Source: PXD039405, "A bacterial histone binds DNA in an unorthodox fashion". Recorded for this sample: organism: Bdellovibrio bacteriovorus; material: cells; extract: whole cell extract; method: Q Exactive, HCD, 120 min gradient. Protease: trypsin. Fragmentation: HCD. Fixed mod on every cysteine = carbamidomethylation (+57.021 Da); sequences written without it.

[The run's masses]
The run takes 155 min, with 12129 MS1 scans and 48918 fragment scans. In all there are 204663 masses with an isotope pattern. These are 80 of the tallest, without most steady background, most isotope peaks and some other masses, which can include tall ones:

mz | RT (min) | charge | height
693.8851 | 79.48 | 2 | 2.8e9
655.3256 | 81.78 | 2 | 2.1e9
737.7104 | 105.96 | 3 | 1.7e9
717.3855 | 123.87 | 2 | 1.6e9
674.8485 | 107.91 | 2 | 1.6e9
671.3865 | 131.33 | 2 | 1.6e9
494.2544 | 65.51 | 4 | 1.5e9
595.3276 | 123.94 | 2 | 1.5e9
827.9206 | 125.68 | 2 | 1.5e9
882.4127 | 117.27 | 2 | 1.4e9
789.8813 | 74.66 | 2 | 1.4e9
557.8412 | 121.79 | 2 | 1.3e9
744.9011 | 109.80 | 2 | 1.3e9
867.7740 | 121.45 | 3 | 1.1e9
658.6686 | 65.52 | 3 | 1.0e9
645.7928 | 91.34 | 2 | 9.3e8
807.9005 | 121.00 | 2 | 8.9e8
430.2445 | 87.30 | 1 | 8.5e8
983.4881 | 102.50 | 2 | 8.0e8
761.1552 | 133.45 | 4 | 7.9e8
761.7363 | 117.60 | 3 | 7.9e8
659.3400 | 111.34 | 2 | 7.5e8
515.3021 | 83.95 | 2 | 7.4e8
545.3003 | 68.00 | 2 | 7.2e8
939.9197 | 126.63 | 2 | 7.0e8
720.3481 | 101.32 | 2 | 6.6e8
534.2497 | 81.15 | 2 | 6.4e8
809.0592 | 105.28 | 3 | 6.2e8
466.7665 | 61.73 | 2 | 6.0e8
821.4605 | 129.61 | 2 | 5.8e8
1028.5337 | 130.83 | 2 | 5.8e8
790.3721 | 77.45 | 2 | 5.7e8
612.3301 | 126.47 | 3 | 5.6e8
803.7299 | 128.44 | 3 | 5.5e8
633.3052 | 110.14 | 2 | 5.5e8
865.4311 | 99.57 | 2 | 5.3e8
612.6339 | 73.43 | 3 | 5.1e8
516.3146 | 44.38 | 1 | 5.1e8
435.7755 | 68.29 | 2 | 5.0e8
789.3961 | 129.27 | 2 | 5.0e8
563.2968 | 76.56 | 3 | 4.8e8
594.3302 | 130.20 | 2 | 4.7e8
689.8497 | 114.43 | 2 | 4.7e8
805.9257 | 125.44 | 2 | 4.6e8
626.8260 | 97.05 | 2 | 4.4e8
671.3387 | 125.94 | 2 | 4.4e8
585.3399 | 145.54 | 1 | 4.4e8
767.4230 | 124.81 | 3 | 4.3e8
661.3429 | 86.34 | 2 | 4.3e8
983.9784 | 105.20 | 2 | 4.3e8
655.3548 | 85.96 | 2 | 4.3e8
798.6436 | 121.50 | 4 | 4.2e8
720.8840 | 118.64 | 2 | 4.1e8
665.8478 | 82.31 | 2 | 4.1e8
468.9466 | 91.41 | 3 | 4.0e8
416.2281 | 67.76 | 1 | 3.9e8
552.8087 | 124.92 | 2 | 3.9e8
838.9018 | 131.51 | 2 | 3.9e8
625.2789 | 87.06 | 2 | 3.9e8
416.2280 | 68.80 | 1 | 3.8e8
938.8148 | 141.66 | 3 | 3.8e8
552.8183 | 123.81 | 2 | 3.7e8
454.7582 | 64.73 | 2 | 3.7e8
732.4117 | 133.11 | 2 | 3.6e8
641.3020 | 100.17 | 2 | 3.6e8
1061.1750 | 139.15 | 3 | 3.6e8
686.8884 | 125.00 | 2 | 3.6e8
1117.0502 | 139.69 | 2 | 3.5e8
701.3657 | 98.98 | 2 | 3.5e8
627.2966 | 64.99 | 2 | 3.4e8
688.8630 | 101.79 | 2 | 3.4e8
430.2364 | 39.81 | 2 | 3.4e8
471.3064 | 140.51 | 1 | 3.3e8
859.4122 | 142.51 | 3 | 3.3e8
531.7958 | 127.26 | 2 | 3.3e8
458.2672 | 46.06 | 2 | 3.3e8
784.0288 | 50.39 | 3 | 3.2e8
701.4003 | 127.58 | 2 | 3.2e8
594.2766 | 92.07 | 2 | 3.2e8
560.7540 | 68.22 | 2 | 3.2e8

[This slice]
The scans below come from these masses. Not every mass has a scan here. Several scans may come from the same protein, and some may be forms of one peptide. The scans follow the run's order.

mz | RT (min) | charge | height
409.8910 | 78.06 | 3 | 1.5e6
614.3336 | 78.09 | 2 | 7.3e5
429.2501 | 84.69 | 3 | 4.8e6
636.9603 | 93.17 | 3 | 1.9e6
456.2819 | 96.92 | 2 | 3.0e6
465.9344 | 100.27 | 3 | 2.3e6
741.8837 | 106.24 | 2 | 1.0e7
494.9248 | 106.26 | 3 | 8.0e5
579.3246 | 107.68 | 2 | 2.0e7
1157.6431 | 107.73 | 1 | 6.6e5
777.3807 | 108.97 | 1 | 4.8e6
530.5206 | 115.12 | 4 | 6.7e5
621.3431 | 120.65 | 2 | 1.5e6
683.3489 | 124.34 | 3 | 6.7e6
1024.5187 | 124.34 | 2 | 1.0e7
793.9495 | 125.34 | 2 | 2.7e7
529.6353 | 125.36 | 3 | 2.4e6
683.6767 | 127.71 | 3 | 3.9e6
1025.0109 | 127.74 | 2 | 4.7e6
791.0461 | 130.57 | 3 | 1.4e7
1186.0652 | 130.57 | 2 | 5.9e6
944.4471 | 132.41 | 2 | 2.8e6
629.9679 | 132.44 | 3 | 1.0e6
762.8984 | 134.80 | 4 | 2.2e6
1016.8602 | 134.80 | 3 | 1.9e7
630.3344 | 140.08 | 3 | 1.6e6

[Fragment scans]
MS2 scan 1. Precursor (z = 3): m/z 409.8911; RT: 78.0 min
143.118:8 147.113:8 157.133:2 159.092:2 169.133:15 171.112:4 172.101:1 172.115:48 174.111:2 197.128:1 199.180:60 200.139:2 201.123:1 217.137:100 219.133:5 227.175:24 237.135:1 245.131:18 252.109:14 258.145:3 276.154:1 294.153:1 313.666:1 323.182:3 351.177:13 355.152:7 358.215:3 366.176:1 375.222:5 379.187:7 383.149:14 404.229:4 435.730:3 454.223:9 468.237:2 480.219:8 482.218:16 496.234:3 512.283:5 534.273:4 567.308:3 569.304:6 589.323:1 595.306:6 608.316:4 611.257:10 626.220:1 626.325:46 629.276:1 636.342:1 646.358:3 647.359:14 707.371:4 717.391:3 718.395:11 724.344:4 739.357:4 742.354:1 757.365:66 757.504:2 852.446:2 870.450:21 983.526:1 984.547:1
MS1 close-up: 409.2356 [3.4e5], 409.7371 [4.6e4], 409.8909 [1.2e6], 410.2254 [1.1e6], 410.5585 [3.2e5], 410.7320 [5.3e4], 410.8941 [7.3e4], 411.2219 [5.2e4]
Ions assigned: 147.11 [y(1)], 276.15 [y(2)], 375.22 [y(3)], 512.28 [y(4)], 569.30 [y(5)], 626.33 [y(6)], 313.67 [y(6)++], 757.37 [y(7)], 379.19 [y(7)++], 870.45 [y(8)], 435.73 [y(8)++], 983.53 [y(9)], 245.13 [b(2)], 358.22 [b(3)], 258.15 [y(2)-H2O], 608.32 [y(6)-H2O], 739.36 [y(7)-H2O], 852.45 [y(8)-H2O], 217.14 [a(2)], 199.18 [IL-CO internal], 227.18 [IL internal], 237.14 [HV internal], 252.11 [GGH internal], 294.15 [GHV internal], 351.18 [GGHV internal], 366.18 [HVE internal], 383.15 [MGGH internal]
Peptide call: MILLMGGHVEK (99%)

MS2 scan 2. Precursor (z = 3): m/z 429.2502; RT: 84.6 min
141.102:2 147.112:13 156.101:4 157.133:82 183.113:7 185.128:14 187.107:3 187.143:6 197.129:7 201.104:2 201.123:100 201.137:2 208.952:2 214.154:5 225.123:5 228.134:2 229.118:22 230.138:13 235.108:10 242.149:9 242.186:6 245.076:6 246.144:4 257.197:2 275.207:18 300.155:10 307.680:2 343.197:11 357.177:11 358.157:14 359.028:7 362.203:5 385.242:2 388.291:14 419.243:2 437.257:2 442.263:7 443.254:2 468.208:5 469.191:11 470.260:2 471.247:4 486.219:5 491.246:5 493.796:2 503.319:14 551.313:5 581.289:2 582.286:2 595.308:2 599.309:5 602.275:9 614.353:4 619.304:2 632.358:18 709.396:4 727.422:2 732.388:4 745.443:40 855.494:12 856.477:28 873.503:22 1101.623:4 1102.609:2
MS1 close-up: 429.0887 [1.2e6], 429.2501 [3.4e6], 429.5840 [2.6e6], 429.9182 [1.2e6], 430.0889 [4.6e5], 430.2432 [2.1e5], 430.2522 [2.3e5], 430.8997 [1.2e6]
Ions assigned: 147.11 [y(1)], 275.21 [y(2)], 388.29 [y(3)], 503.32 [y(4)], 632.36 [y(5)], 745.44 [y(6)], 873.50 [y(7)], 437.26 [y(7)++], 493.80 [y(8)++], 1101.62 [y(9)], 551.31 [y(9)++], 185.13 [b(2)], 300.16 [b(3)], 257.20 [y(2)-H2O], 614.35 [y(5)-H2O], 307.68 [y(5)-H2O++], 855.49 [y(7)-H2O], 856.48 [y(7)-NH3], 157.13 [a(2)], 201.12 [ID-CO internal], 214.15 [IQ-CO internal], 229.12 [ID internal], 242.15 [IQ internal], 242.19 [LK internal], 245.08 [ED internal], 357.18 [DIQ internal], 470.26 [IDIQ internal], 471.25 [LEDL internal], 486.22 [QLED internal]
Peptide call: AIDIQLEDLKK (99%)

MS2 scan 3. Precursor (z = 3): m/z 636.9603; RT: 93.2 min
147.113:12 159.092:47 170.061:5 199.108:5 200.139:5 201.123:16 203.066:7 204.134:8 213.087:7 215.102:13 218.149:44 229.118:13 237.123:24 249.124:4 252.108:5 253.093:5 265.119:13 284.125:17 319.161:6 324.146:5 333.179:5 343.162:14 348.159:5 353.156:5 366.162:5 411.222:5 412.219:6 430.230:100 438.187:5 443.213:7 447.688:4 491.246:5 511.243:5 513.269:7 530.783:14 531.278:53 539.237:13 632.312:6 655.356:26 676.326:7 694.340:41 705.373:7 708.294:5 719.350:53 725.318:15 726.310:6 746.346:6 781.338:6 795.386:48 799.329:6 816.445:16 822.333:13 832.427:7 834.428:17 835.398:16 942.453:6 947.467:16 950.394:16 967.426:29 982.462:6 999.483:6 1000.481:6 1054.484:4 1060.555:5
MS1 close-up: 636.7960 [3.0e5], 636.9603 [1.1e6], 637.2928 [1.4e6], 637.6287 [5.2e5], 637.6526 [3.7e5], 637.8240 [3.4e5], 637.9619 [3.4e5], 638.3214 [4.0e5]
Ions assigned: 147.11 [y(1)], 218.15 [y(2)], 333.18 [y(3)], 430.23 [y(4)], 531.28 [y(5)], 694.34 [y(6)], 795.39 [y(7)], 942.45 [y(8)], 999.48 [y(9)], 539.24 [b(4)], 725.32 [b(5)], 967.43 [b(8)], 200.14 [y(2)-H2O], 201.12 [y(2)-NH3], 412.22 [y(4)-H2O], 513.27 [y(5)-H2O], 676.33 [y(6)-H2O], 982.46 [y(9)-NH3], 491.25 [y(9)-H2O++], 708.29 [b(5)-NH3], 822.33 [b(6)-NH3], 950.39 [b(8)-NH3], 511.24 [a(4)], 199.11 [TP internal], 213.09 [PD internal], 237.12 [TY-CO internal], 249.12 [FT internal], 252.11 [NH internal], 265.12 [TY internal], 284.13 [PDA internal], 324.15 [HW internal], 353.16 [TNH internal], 438.19 [NHW internal], 159.09 [imm. W], 1000.48 [y(9) isotope]
Peptide call: WTNHWNAGFTYTPDAK (99%)

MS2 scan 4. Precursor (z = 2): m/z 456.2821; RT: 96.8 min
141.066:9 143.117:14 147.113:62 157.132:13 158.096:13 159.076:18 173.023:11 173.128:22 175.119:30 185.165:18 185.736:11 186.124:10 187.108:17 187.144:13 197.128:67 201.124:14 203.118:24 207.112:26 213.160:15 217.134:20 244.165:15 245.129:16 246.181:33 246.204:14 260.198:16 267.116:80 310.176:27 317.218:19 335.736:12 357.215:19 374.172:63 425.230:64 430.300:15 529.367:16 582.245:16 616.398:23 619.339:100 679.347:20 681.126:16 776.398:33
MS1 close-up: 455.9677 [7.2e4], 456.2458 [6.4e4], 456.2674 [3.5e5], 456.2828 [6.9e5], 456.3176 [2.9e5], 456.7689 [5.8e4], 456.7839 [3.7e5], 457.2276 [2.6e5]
Ions assigned: none made
Peptide call: none found

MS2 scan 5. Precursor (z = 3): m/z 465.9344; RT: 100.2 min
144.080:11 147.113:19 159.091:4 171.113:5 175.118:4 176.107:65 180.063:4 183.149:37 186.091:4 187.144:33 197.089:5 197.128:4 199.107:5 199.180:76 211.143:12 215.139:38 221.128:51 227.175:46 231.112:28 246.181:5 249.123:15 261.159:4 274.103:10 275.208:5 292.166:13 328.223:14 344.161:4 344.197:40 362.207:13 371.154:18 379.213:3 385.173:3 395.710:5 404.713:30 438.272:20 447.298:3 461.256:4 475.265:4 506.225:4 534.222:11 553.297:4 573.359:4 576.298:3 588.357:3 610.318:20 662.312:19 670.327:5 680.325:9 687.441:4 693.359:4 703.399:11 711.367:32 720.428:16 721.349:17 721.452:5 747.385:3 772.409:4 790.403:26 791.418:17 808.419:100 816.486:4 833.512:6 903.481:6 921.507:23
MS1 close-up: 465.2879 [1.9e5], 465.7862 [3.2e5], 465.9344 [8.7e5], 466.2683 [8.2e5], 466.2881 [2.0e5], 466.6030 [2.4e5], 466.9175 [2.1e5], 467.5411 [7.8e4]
Ions assigned: 147.11 [y(1)], 275.21 [y(2)], 438.27 [y(3)], 553.30 [y(4)], 610.32 [y(5)], 711.37 [y(6)], 808.42 [y(7)], 404.71 [y(7)++], 921.51 [y(8)], 461.26 [y(8)++], 249.12 [b(2)], 362.21 [b(3)], 693.36 [y(6)-H2O], 790.40 [y(7)-H2O], 395.71 [y(7)-H2O++], 231.11 [b(2)-H2O], 344.20 [b(3)-H2O], 221.13 [a(2)], 171.11 [PT-CO internal], 183.15 [LP-CO internal], 187.14 [TL-CO internal], 197.13 [TL-H2O internal], 199.11 [PT internal], 199.18 [LI-CO internal], 211.14 [LP internal], 215.14 [TL internal], 227.18 [LI internal], 274.10 [TGD internal], 292.17 [YK internal], 328.22 [TLI internal], 371.15 [PTGD internal], 534.22 [PTGDY internal], 662.31 [PTGDYK internal]
Peptide call: FTLILPTGDYKK (99%)

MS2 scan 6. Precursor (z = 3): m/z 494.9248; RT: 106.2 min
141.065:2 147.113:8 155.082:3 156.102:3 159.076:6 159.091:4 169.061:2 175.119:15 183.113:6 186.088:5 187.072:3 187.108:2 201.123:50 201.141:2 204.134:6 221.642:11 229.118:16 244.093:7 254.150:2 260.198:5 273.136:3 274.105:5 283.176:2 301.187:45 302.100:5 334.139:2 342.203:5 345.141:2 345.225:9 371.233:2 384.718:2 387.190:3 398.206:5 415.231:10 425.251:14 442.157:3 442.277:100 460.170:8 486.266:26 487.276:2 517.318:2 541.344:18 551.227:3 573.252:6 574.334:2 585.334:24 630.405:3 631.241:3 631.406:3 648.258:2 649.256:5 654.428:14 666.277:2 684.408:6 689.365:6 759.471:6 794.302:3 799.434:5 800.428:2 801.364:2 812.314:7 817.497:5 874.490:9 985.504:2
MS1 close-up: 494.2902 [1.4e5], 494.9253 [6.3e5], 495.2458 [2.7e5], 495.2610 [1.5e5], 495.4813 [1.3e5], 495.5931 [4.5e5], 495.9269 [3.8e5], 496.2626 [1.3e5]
Ions assigned: 175.12 [y(1)], 345.23 [y(3)], 442.28 [y(4)], 221.64 [y(4)++], 541.34 [y(5)], 654.43 [y(6)], 817.50 [y(7)], 186.09 [b(2)], 666.28 [b(6)], 425.25 [y(4)-NH3], 169.06 [b(2)-NH3], 648.26 [b(6)-H2O], 812.31 [b(7)-NH3], 254.15 [VPG internal]
Peptide call: ANESTYYIVPGIR (99%)

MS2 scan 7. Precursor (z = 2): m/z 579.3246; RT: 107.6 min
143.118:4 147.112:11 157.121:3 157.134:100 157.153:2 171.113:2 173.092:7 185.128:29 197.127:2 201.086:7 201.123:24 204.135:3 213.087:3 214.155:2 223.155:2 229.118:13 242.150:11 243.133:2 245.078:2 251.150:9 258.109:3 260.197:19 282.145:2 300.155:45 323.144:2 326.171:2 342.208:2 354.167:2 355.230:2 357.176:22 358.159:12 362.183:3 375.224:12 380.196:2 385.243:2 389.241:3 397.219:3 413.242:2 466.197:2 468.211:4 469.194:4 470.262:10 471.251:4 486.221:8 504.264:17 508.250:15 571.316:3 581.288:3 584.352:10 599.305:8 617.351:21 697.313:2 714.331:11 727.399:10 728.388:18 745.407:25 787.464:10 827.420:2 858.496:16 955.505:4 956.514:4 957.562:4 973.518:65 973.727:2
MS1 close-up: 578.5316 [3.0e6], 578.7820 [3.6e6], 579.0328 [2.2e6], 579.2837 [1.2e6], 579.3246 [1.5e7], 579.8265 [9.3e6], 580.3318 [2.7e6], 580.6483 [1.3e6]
Compared with scan 2, the neutral mass is about 128.09 Da lighter. The peaks in common include that scan's b(2), b(3) and y(1). Shifted by that mass: scan 2's y(3) to 260.20 (y(2) here), y(4) to 375.22 (y(3) here), y(5) to 504.26 (y(4) here), y(6) to 617.35 (y(5) here), y(7) to 745.41 (y(6) here).
Ions assigned: 147.11 [y(1)], 260.20 [y(2)], 375.22 [y(3)], 504.26 [y(4)], 617.35 [y(5)], 745.41 [y(6)], 858.50 [y(7)], 973.52 [y(8)], 185.13 [b(2)], 300.16 [b(3)], 413.24 [b(4)], 727.40 [y(6)-H2O], 728.39 [y(6)-NH3], 955.51 [y(8)-H2O], 282.15 [b(3)-H2O], 157.13 [a(2)], 385.24 [a(4)], 201.12 [ID-CO internal], 214.16 [IQ-CO internal], 229.12 [ID internal], 242.15 [IQ internal], 243.13 [LE internal], 245.08 [ED internal], 357.18 [DIQ internal], 358.16 [LED internal], 470.26 [IDIQ internal], 486.22 [QLED internal], 956.51 [y(8)-H2O isotope]
Peptide call: AIDIQLEDLK (99%)

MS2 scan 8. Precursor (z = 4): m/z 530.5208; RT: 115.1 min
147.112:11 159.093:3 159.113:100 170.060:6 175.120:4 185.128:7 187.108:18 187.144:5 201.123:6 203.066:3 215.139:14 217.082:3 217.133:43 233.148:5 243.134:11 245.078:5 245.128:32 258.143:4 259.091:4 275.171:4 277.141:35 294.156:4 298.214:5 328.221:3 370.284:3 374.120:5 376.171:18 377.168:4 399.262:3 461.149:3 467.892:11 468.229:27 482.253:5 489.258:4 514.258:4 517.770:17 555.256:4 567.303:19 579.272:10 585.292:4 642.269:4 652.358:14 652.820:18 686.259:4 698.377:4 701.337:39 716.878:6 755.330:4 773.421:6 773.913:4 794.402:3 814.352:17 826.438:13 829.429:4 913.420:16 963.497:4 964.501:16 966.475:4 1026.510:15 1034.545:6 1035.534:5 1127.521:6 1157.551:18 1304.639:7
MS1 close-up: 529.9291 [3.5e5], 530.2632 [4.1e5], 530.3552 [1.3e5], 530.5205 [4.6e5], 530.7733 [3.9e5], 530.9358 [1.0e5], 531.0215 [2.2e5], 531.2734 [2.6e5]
Ions assigned: 175.12 [y(1)], 585.29 [y(4)], 698.38 [y(5)], 826.44 [y(6)], 963.50 [y(7)], 482.25 [y(7)++], 1034.55 [y(8)], 517.77 [y(8)++], 567.30 [y(9)++], 652.36 [y(11)++], 716.88 [y(12)++], 773.42 [y(13)++], 201.12 [b(2)], 829.43 [y(14)-NH3++]
Peptide call: LSDEELEAVVAHQICHIR (99%)

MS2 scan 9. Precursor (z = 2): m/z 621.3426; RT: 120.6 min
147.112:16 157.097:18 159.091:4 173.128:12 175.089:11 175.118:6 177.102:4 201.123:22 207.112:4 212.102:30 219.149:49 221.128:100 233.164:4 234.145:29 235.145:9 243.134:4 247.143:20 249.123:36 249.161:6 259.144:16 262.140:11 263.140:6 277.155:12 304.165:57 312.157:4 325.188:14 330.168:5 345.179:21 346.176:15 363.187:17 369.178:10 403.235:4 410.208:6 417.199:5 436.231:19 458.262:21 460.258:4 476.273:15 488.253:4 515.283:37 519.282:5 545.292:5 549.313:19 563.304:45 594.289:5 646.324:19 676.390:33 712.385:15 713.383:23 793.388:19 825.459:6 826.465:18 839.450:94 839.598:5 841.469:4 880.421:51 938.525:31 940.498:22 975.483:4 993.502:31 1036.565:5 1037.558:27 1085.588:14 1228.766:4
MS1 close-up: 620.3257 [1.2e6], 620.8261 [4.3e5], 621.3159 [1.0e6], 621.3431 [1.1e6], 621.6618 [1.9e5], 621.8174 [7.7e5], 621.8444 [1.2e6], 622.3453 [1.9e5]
Ions assigned: 147.11 [y(1)], 234.15 [y(2)], 363.19 [y(3)], 476.27 [y(4)], 563.30 [y(5)], 676.39 [y(6)], 839.45 [y(7)], 938.53 [y(8)], 1085.59 [y(9)], 157.10 [b(2)], 304.17 [b(3)], 403.24 [b(4)], 345.18 [y(3)-H2O], 458.26 [y(4)-H2O], 545.29 [y(5)-H2O], 312.16 [SIE-H2O internal], 330.17 [SIE internal], 410.21 [FVY internal], 417.20 [SIES internal]
Peptide call: GVFVYLSIESK (99%)
Another precursor seems to contribute: AMPNLYIGFGR/2 at m/z 619.82, with 175.12 [y(1)], 436.23 [y(4)], 549.31 [y(5)], 825.46 [y(7)], 1036.57 [y(9)]

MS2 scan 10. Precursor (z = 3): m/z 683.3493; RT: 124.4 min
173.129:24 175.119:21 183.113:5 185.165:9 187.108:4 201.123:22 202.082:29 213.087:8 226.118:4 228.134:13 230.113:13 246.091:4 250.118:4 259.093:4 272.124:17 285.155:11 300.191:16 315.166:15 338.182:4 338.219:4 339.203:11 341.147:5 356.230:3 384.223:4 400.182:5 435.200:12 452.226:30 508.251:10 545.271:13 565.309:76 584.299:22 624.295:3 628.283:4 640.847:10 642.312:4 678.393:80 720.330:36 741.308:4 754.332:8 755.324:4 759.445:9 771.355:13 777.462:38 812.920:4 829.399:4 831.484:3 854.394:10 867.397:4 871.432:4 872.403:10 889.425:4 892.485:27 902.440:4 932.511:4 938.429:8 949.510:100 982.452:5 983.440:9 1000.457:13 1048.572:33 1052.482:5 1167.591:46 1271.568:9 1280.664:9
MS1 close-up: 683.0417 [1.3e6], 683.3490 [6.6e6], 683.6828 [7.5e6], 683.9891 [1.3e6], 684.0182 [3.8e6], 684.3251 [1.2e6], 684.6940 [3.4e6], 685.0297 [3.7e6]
Ions assigned: 175.12 [y(1)], 338.18 [y(2)], 452.23 [y(3)], 565.31 [y(4)], 678.39 [y(5)], 777.46 [y(6)], 892.49 [y(7)], 949.51 [y(8)], 1048.57 [y(9)], 228.13 [b(2)], 285.16 [b(3)], 384.22 [b(4)], 642.31 [b(6)], 771.36 [b(7)], 872.40 [b(8)], 1000.46 [b(9)], 1271.57 [b(12)], 435.20 [y(3)-NH3], 902.44 [y(16)-NH3++], 624.30 [b(6)-H2O], 754.33 [b(7)-NH3], 854.39 [b(8)-H2O], 982.45 [b(9)-H2O], 983.44 [b(9)-NH3], 356.23 [a(4)], 230.11 [TQ internal], 259.09 [EE internal], 272.12 [VGD internal], 400.18 [NGVE internal]
Peptide call: LNGVEEETQVGDVLLNYR (99%)

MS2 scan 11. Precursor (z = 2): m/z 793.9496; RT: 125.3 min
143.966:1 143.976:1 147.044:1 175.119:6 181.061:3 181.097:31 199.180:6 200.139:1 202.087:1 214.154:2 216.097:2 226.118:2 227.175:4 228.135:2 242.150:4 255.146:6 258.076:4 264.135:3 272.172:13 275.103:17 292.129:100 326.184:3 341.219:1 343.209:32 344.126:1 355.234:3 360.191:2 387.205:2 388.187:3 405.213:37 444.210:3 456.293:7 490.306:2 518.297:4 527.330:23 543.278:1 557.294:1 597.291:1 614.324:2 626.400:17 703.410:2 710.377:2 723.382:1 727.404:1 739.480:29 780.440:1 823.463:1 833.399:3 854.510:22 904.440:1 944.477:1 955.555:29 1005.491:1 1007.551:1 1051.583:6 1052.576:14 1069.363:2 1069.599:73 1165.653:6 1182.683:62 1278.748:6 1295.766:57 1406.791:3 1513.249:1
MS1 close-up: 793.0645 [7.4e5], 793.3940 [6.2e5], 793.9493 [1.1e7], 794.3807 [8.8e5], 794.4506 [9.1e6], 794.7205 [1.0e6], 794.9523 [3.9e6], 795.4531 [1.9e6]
Ions assigned: 175.12 [y(1)], 272.17 [y(2)], 343.21 [y(3)], 456.29 [y(4)], 527.33 [y(5)], 626.40 [y(6)], 739.48 [y(7)], 854.51 [y(8)], 955.56 [y(9)], 1069.60 [y(10)], 1182.68 [y(11)], 1295.77 [y(12)], 292.13 [b(2)], 405.21 [b(3)], 518.30 [b(4)], 255.15 [y(2)-NH3], 326.18 [y(3)-NH3], 1051.58 [y(10)-H2O], 1052.58 [y(10)-NH3], 1165.65 [y(11)-NH3], 1278.75 [y(12)-NH3], 1406.79 [y(13)-NH3], 703.41 [y(13)-H2O++], 275.10 [b(2)-NH3], 387.21 [b(3)-H2O], 388.19 [b(3)-NH3], 614.32 [b(5)-H2O], 944.48 [b(8)-NH3], 264.14 [a(2)], 490.31 [a(4)], 199.18 [LL-CO internal], 200.14 [LN-CO internal], 214.15 [QL-CO internal], 216.10 [NT internal], 227.18 [LL internal], 228.14 [LN internal], 242.15 [QL internal], 341.22 [LLN internal], 355.23 [QLL internal], 444.21 [LNTD internal]
Peptide call: YQLLNTDLVAIAPR (99%)

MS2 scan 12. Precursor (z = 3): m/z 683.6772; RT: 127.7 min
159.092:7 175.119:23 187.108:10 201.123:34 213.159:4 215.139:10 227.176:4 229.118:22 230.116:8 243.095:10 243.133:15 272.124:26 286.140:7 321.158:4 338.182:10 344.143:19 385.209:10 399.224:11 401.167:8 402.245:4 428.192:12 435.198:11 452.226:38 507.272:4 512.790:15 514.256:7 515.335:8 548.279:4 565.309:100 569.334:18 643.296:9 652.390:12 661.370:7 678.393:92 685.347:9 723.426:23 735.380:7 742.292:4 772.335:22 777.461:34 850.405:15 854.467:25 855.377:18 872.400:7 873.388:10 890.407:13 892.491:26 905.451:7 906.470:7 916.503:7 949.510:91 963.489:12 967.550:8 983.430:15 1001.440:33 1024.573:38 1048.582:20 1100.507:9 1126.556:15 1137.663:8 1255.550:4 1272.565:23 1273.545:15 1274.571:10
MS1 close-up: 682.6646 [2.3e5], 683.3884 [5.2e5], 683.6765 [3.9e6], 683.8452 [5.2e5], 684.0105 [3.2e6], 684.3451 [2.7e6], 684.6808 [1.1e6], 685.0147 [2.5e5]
Relative to scan 10, the neutral mass is about 0.98 Da heavier. Recurring here: scan 10's y(2), y(3), y(4), y(5), y(6), y(7), y(8) and y(9). Shifted by that mass: that scan's b(2) to 229.12, b(3) to 286.14, b(4) to 385.21, b(6) to 643.30, b(7) to 772.34.
Ions assigned: 175.12 [y(1)], 338.18 [y(2)], 452.23 [y(3)], 565.31 [y(4)], 678.39 [y(5)], 777.46 [y(6)], 892.49 [y(7)], 949.51 [y(8)], 1048.58 [y(9)], 229.12 [b(2)], 286.14 [b(3)], 385.21 [b(4)], 514.26 [b(5)], 643.30 [b(6)], 772.34 [b(7)], 873.39 [b(8)], 1001.44 [b(9)], 1100.51 [b(10)], 1272.57 [b(12)], 321.16 [y(2)-NH3], 435.20 [y(3)-NH3], 548.28 [y(4)-NH3], 661.37 [y(5)-NH3], 855.38 [b(8)-H2O], 983.43 [b(9)-H2O], 201.12 [a(2)], 213.16 [VL internal], 227.18 [LL internal], 230.12 [TQ internal], 272.12 [N(+0.98)GV internal], 401.17 [N(+0.98)GVE internal]
Peptide call: LN(+0.98)GVEEETQVGDVLLNYR (98%)

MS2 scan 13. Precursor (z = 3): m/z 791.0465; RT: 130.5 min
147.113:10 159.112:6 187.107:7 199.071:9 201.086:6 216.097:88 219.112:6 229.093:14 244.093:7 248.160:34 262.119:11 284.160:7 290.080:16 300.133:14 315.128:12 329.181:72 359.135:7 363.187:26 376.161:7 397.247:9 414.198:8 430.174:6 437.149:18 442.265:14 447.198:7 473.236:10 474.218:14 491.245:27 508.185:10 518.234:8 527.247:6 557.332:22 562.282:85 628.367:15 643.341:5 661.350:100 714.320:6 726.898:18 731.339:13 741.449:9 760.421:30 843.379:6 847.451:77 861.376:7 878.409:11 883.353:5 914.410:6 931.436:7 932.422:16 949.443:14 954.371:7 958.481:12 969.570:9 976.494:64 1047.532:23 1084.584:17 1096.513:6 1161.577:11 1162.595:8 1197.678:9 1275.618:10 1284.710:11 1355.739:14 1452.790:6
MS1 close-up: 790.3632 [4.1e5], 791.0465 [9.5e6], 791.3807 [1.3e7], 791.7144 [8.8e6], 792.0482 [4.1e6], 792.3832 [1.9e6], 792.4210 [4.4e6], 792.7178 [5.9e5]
Ions assigned: 147.11 [y(1)], 248.16 [y(2)], 363.19 [y(3)], 491.25 [y(4)], 562.28 [y(5)], 661.35 [y(6)], 760.42 [y(7)], 847.45 [y(8)], 976.49 [y(9)], 1047.53 [y(10)], 1161.58 [y(11)], 1275.62 [y(12)], 216.10 [b(2)], 329.18 [b(3)], 442.27 [b(4)], 731.34 [b(6)], 878.41 [b(7)], 949.44 [b(8)], 1096.51 [b(9)], 473.24 [y(4)-H2O], 474.22 [y(4)-NH3], 643.34 [y(6)-H2O], 958.48 [y(9)-H2O], 199.07 [b(2)-NH3], 861.38 [b(7)-NH3], 931.44 [b(8)-H2O], 932.42 [b(8)-NH3], 159.11 [SV-CO internal], 187.11 [SV internal], 201.09 [AE internal], 219.11 [FA internal], 229.09 [NN internal], 244.09 [QD internal], 262.12 [FN internal], 290.08 [CE internal], 315.13 [NAE internal], 376.16 [FNN internal], 414.20 [VAQD internal], 437.15 [CEF internal], 447.20 [AFNN internal], 508.19 [CEFA internal]
Peptide call: TNLLCEFAFNNAESVVAQDTK (99%)

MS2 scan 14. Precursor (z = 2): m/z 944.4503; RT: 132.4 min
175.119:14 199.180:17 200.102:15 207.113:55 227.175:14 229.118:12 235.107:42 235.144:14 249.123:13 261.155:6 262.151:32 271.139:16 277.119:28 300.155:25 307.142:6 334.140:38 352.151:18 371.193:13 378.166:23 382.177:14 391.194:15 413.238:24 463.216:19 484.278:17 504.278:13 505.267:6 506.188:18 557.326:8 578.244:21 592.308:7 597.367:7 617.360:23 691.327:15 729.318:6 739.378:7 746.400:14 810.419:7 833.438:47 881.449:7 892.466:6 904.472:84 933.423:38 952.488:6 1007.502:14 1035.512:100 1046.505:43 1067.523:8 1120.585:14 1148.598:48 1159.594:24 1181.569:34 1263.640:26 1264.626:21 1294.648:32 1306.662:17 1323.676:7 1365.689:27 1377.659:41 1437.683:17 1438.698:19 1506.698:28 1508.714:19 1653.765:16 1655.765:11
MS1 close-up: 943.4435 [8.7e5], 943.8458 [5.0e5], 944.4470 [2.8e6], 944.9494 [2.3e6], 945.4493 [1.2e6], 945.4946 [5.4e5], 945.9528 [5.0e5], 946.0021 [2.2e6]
Ions assigned: 175.12 [y(1)], 262.15 [y(2)], 391.19 [y(3)], 504.28 [y(4)], 617.36 [y(5)], 746.40 [y(6)], 833.44 [y(7)], 904.47 [y(8)], 1035.51 [y(9)], 1148.60 [y(10)], 1263.64 [y(11)], 1377.66 [y(12)], 1506.70 [y(13)], 1653.77 [y(14)], 235.11 [b(2)], 382.18 [b(3)], 207.11 [a(2)], 199.18 [LL-CO internal], 227.18 [LL internal], 229.12 [DL internal], 249.12 [FE-CO internal], 277.12 [FE internal], 506.19 [FEND internal]
Peptide call: SFFENDLMASELLESR (90%)

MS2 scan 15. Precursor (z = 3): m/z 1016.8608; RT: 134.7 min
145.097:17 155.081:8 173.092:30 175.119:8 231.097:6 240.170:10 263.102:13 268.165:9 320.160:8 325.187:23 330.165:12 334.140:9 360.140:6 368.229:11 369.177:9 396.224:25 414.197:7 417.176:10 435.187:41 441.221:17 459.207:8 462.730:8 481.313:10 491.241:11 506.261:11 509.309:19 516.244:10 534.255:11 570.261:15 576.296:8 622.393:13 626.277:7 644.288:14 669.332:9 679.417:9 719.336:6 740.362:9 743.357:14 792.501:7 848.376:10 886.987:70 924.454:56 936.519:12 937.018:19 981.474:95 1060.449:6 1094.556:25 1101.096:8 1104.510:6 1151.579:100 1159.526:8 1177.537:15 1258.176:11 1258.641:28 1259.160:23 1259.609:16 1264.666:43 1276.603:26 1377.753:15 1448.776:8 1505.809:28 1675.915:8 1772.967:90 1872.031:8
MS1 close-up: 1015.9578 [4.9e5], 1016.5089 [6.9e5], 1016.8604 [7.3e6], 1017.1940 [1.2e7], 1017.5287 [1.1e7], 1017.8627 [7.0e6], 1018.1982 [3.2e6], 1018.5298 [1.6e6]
Ions assigned: 175.12 [y(1)], 441.22 [y(3)], 570.26 [y(4)], 669.33 [y(5)], 740.36 [y(6)], 924.45 [y(8)], 462.73 [y(8)++], 981.47 [y(9)], 491.24 [y(9)++], 1094.56 [y(10)], 1151.58 [y(11)], 576.30 [y(11)++], 1264.67 [y(12)], 1377.75 [y(13)], 1448.78 [y(14)], 1505.81 [y(15)], 1675.92 [y(17)], 1772.97 [y(18)], 886.99 [y(18)++], 1872.03 [y(19)], 936.52 [y(19)++], 1101.10 [y(22)++], 173.09 [b(2)], 320.16 [b(3)], 435.19 [b(4)], 534.26 [b(5)], 719.34 [b(7)], 848.38 [b(8)], 1177.54 [b(11)], 1276.60 [b(12)], 155.08 [b(2)-H2O], 417.18 [b(4)-H2O], 516.24 [b(5)-H2O], 1060.45 [b(10)-H2O], 1159.53 [b(11)-H2O], 145.10 [a(2)], 506.26 [a(5)], 231.10 [ET internal], 263.10 [FD internal], 268.17 [PGI internal], 325.19 [PGIG internal], 330.17 [TEV internal], 334.14 [AFD internal], 360.14 [ETE internal], 396.22 [PGIGA internal], 414.20 [VGQE internal], 459.21 [ETEV internal], 509.31 [PGIGAL internal], 937.02 [y(19)++ isotope]
Peptide call: TAFDVGQETEVVPGIGALLGLGPSAVEHER (99%)

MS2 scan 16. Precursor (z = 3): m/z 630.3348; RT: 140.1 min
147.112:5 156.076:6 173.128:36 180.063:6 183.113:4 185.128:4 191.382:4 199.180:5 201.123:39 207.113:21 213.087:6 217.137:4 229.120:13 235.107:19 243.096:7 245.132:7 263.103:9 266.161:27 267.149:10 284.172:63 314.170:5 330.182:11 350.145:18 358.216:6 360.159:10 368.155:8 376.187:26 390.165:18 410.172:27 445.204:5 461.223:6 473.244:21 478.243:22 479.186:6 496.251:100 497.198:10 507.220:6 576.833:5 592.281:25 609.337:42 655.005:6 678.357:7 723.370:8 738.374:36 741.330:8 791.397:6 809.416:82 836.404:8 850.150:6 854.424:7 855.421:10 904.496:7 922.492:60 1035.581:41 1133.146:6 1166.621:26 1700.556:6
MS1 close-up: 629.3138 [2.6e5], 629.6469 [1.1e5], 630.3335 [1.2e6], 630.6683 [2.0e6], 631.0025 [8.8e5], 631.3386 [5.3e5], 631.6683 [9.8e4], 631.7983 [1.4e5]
Ions assigned: 147.11 [y(1)], 284.17 [y(2)], 496.25 [y(4)], 609.34 [y(5)], 738.37 [y(6)], 809.42 [y(7)], 922.49 [y(8)], 1035.58 [y(9)], 1166.62 [y(10)], 201.12 [b(2)], 723.37 [b(6)], 266.16 [y(2)-H2O], 267.15 [y(2)-NH3], 478.24 [y(4)-H2O], 791.40 [y(7)-H2O], 904.50 [y(8)-H2O], 183.11 [b(2)-H2O], 330.18 [b(3)-H2O], 592.28 [b(5)-H2O], 836.40 [b(7)-H2O], 173.13 [a(2)], 185.13 [LA internal], 207.11 [SF-CO internal], 213.09 [PD internal], 217.14 [LM-CO internal], 229.12 [DL internal], 235.11 [SF internal], 245.13 [LM internal], 263.10 [FD internal], 314.17 [LAE internal], 350.15 [PDH internal], 358.22 [LML internal], 360.16 [DLM internal], 376.19 [FDL internal], 410.17 [FFD internal], 473.24 [DLML internal]
Peptide call: ISFFDLMLLAELPDHK (99%)

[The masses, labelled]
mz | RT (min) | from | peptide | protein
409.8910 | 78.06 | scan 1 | MILLMGGHVEK | phoU
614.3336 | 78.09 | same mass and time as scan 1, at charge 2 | MILLMGGHVEK | phoU
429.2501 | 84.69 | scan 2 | AIDIQLEDLKK | phoU
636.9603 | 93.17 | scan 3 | WTNHWNAGFTYTPDAK | Transporter (Q6MR39)
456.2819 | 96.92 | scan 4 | not assigned | -
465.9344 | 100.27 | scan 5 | FTLILPTGDYKK | Transporter (Q6MR39)
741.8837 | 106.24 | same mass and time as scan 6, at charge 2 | ANESTYYIVPGIR | Transporter (Q6MR39)
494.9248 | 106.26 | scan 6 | ANESTYYIVPGIR | Transporter (Q6MR39)
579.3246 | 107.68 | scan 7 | AIDIQLEDLK | phoU
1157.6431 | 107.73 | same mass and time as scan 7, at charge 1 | AIDIQLEDLK | phoU
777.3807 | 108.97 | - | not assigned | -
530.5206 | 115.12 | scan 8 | LSDEELEAVVAHQICHIR | htpx
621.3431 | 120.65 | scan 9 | GVFVYLSIESK | Transporter (Q6MR39)
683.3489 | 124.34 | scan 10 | LNGVEEETQVGDVLLNYR | Transporter (Q6MR39)
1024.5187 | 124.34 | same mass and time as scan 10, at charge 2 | LNGVEEETQVGDVLLNYR | Transporter (Q6MR39)
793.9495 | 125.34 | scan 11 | YQLLNTDLVAIAPR | Transporter (Q6MR39)
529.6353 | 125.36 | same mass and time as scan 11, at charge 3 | YQLLNTDLVAIAPR | Transporter (Q6MR39)
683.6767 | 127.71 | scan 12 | LN(+0.98)GVEEETQVGDVLLNYR | Transporter (Q6MR39)
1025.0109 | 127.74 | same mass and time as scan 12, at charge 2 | LN(+0.98)GVEEETQVGDVLLNYR | Transporter (Q6MR39)
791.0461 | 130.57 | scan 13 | TNLLCEFAFNNAESVVAQDTK | Transporter (Q6MR39)
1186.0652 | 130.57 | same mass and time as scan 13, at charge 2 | TNLLCEFAFNNAESVVAQDTK | Transporter (Q6MR39)
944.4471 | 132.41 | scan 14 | SFFENDLMASELLESR | htpx
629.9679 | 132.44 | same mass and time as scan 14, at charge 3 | SFFENDLMASELLESR | htpx
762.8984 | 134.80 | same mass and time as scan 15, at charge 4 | TAFDVGQETEVVPGIGALLGLGPSAVEHER | Transporter (Q6MR39)
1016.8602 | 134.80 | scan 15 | TAFDVGQETEVVPGIGALLGLGPSAVEHER | Transporter (Q6MR39)
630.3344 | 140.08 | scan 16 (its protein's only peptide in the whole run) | ISFFDLMLLAELPDHK | Putative transcriptional regulator (Q6MMB4) (rests on one peptide)

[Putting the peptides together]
- Scans 1, 2 and 7: 3 peptides of Phosphate-specific transport system accessory protein PhoU (phoU, Q6MP49). These scans cover residues 7-28 of its 224 residues.
- Scans 3, 5, 6, 9, 10, 11, 12, 13 and 15: 8 peptides of Transporter (Bd0260, Q6MR39). These scans cover residues 84-127, 150-165 and 191-265 of its 267 residues.
- Scans 8 and 14: 2 peptides of Protease heat shock protein (htpx, Q6MJH9). These scans cover residues 121-138 and 193-208 of its 270 residues.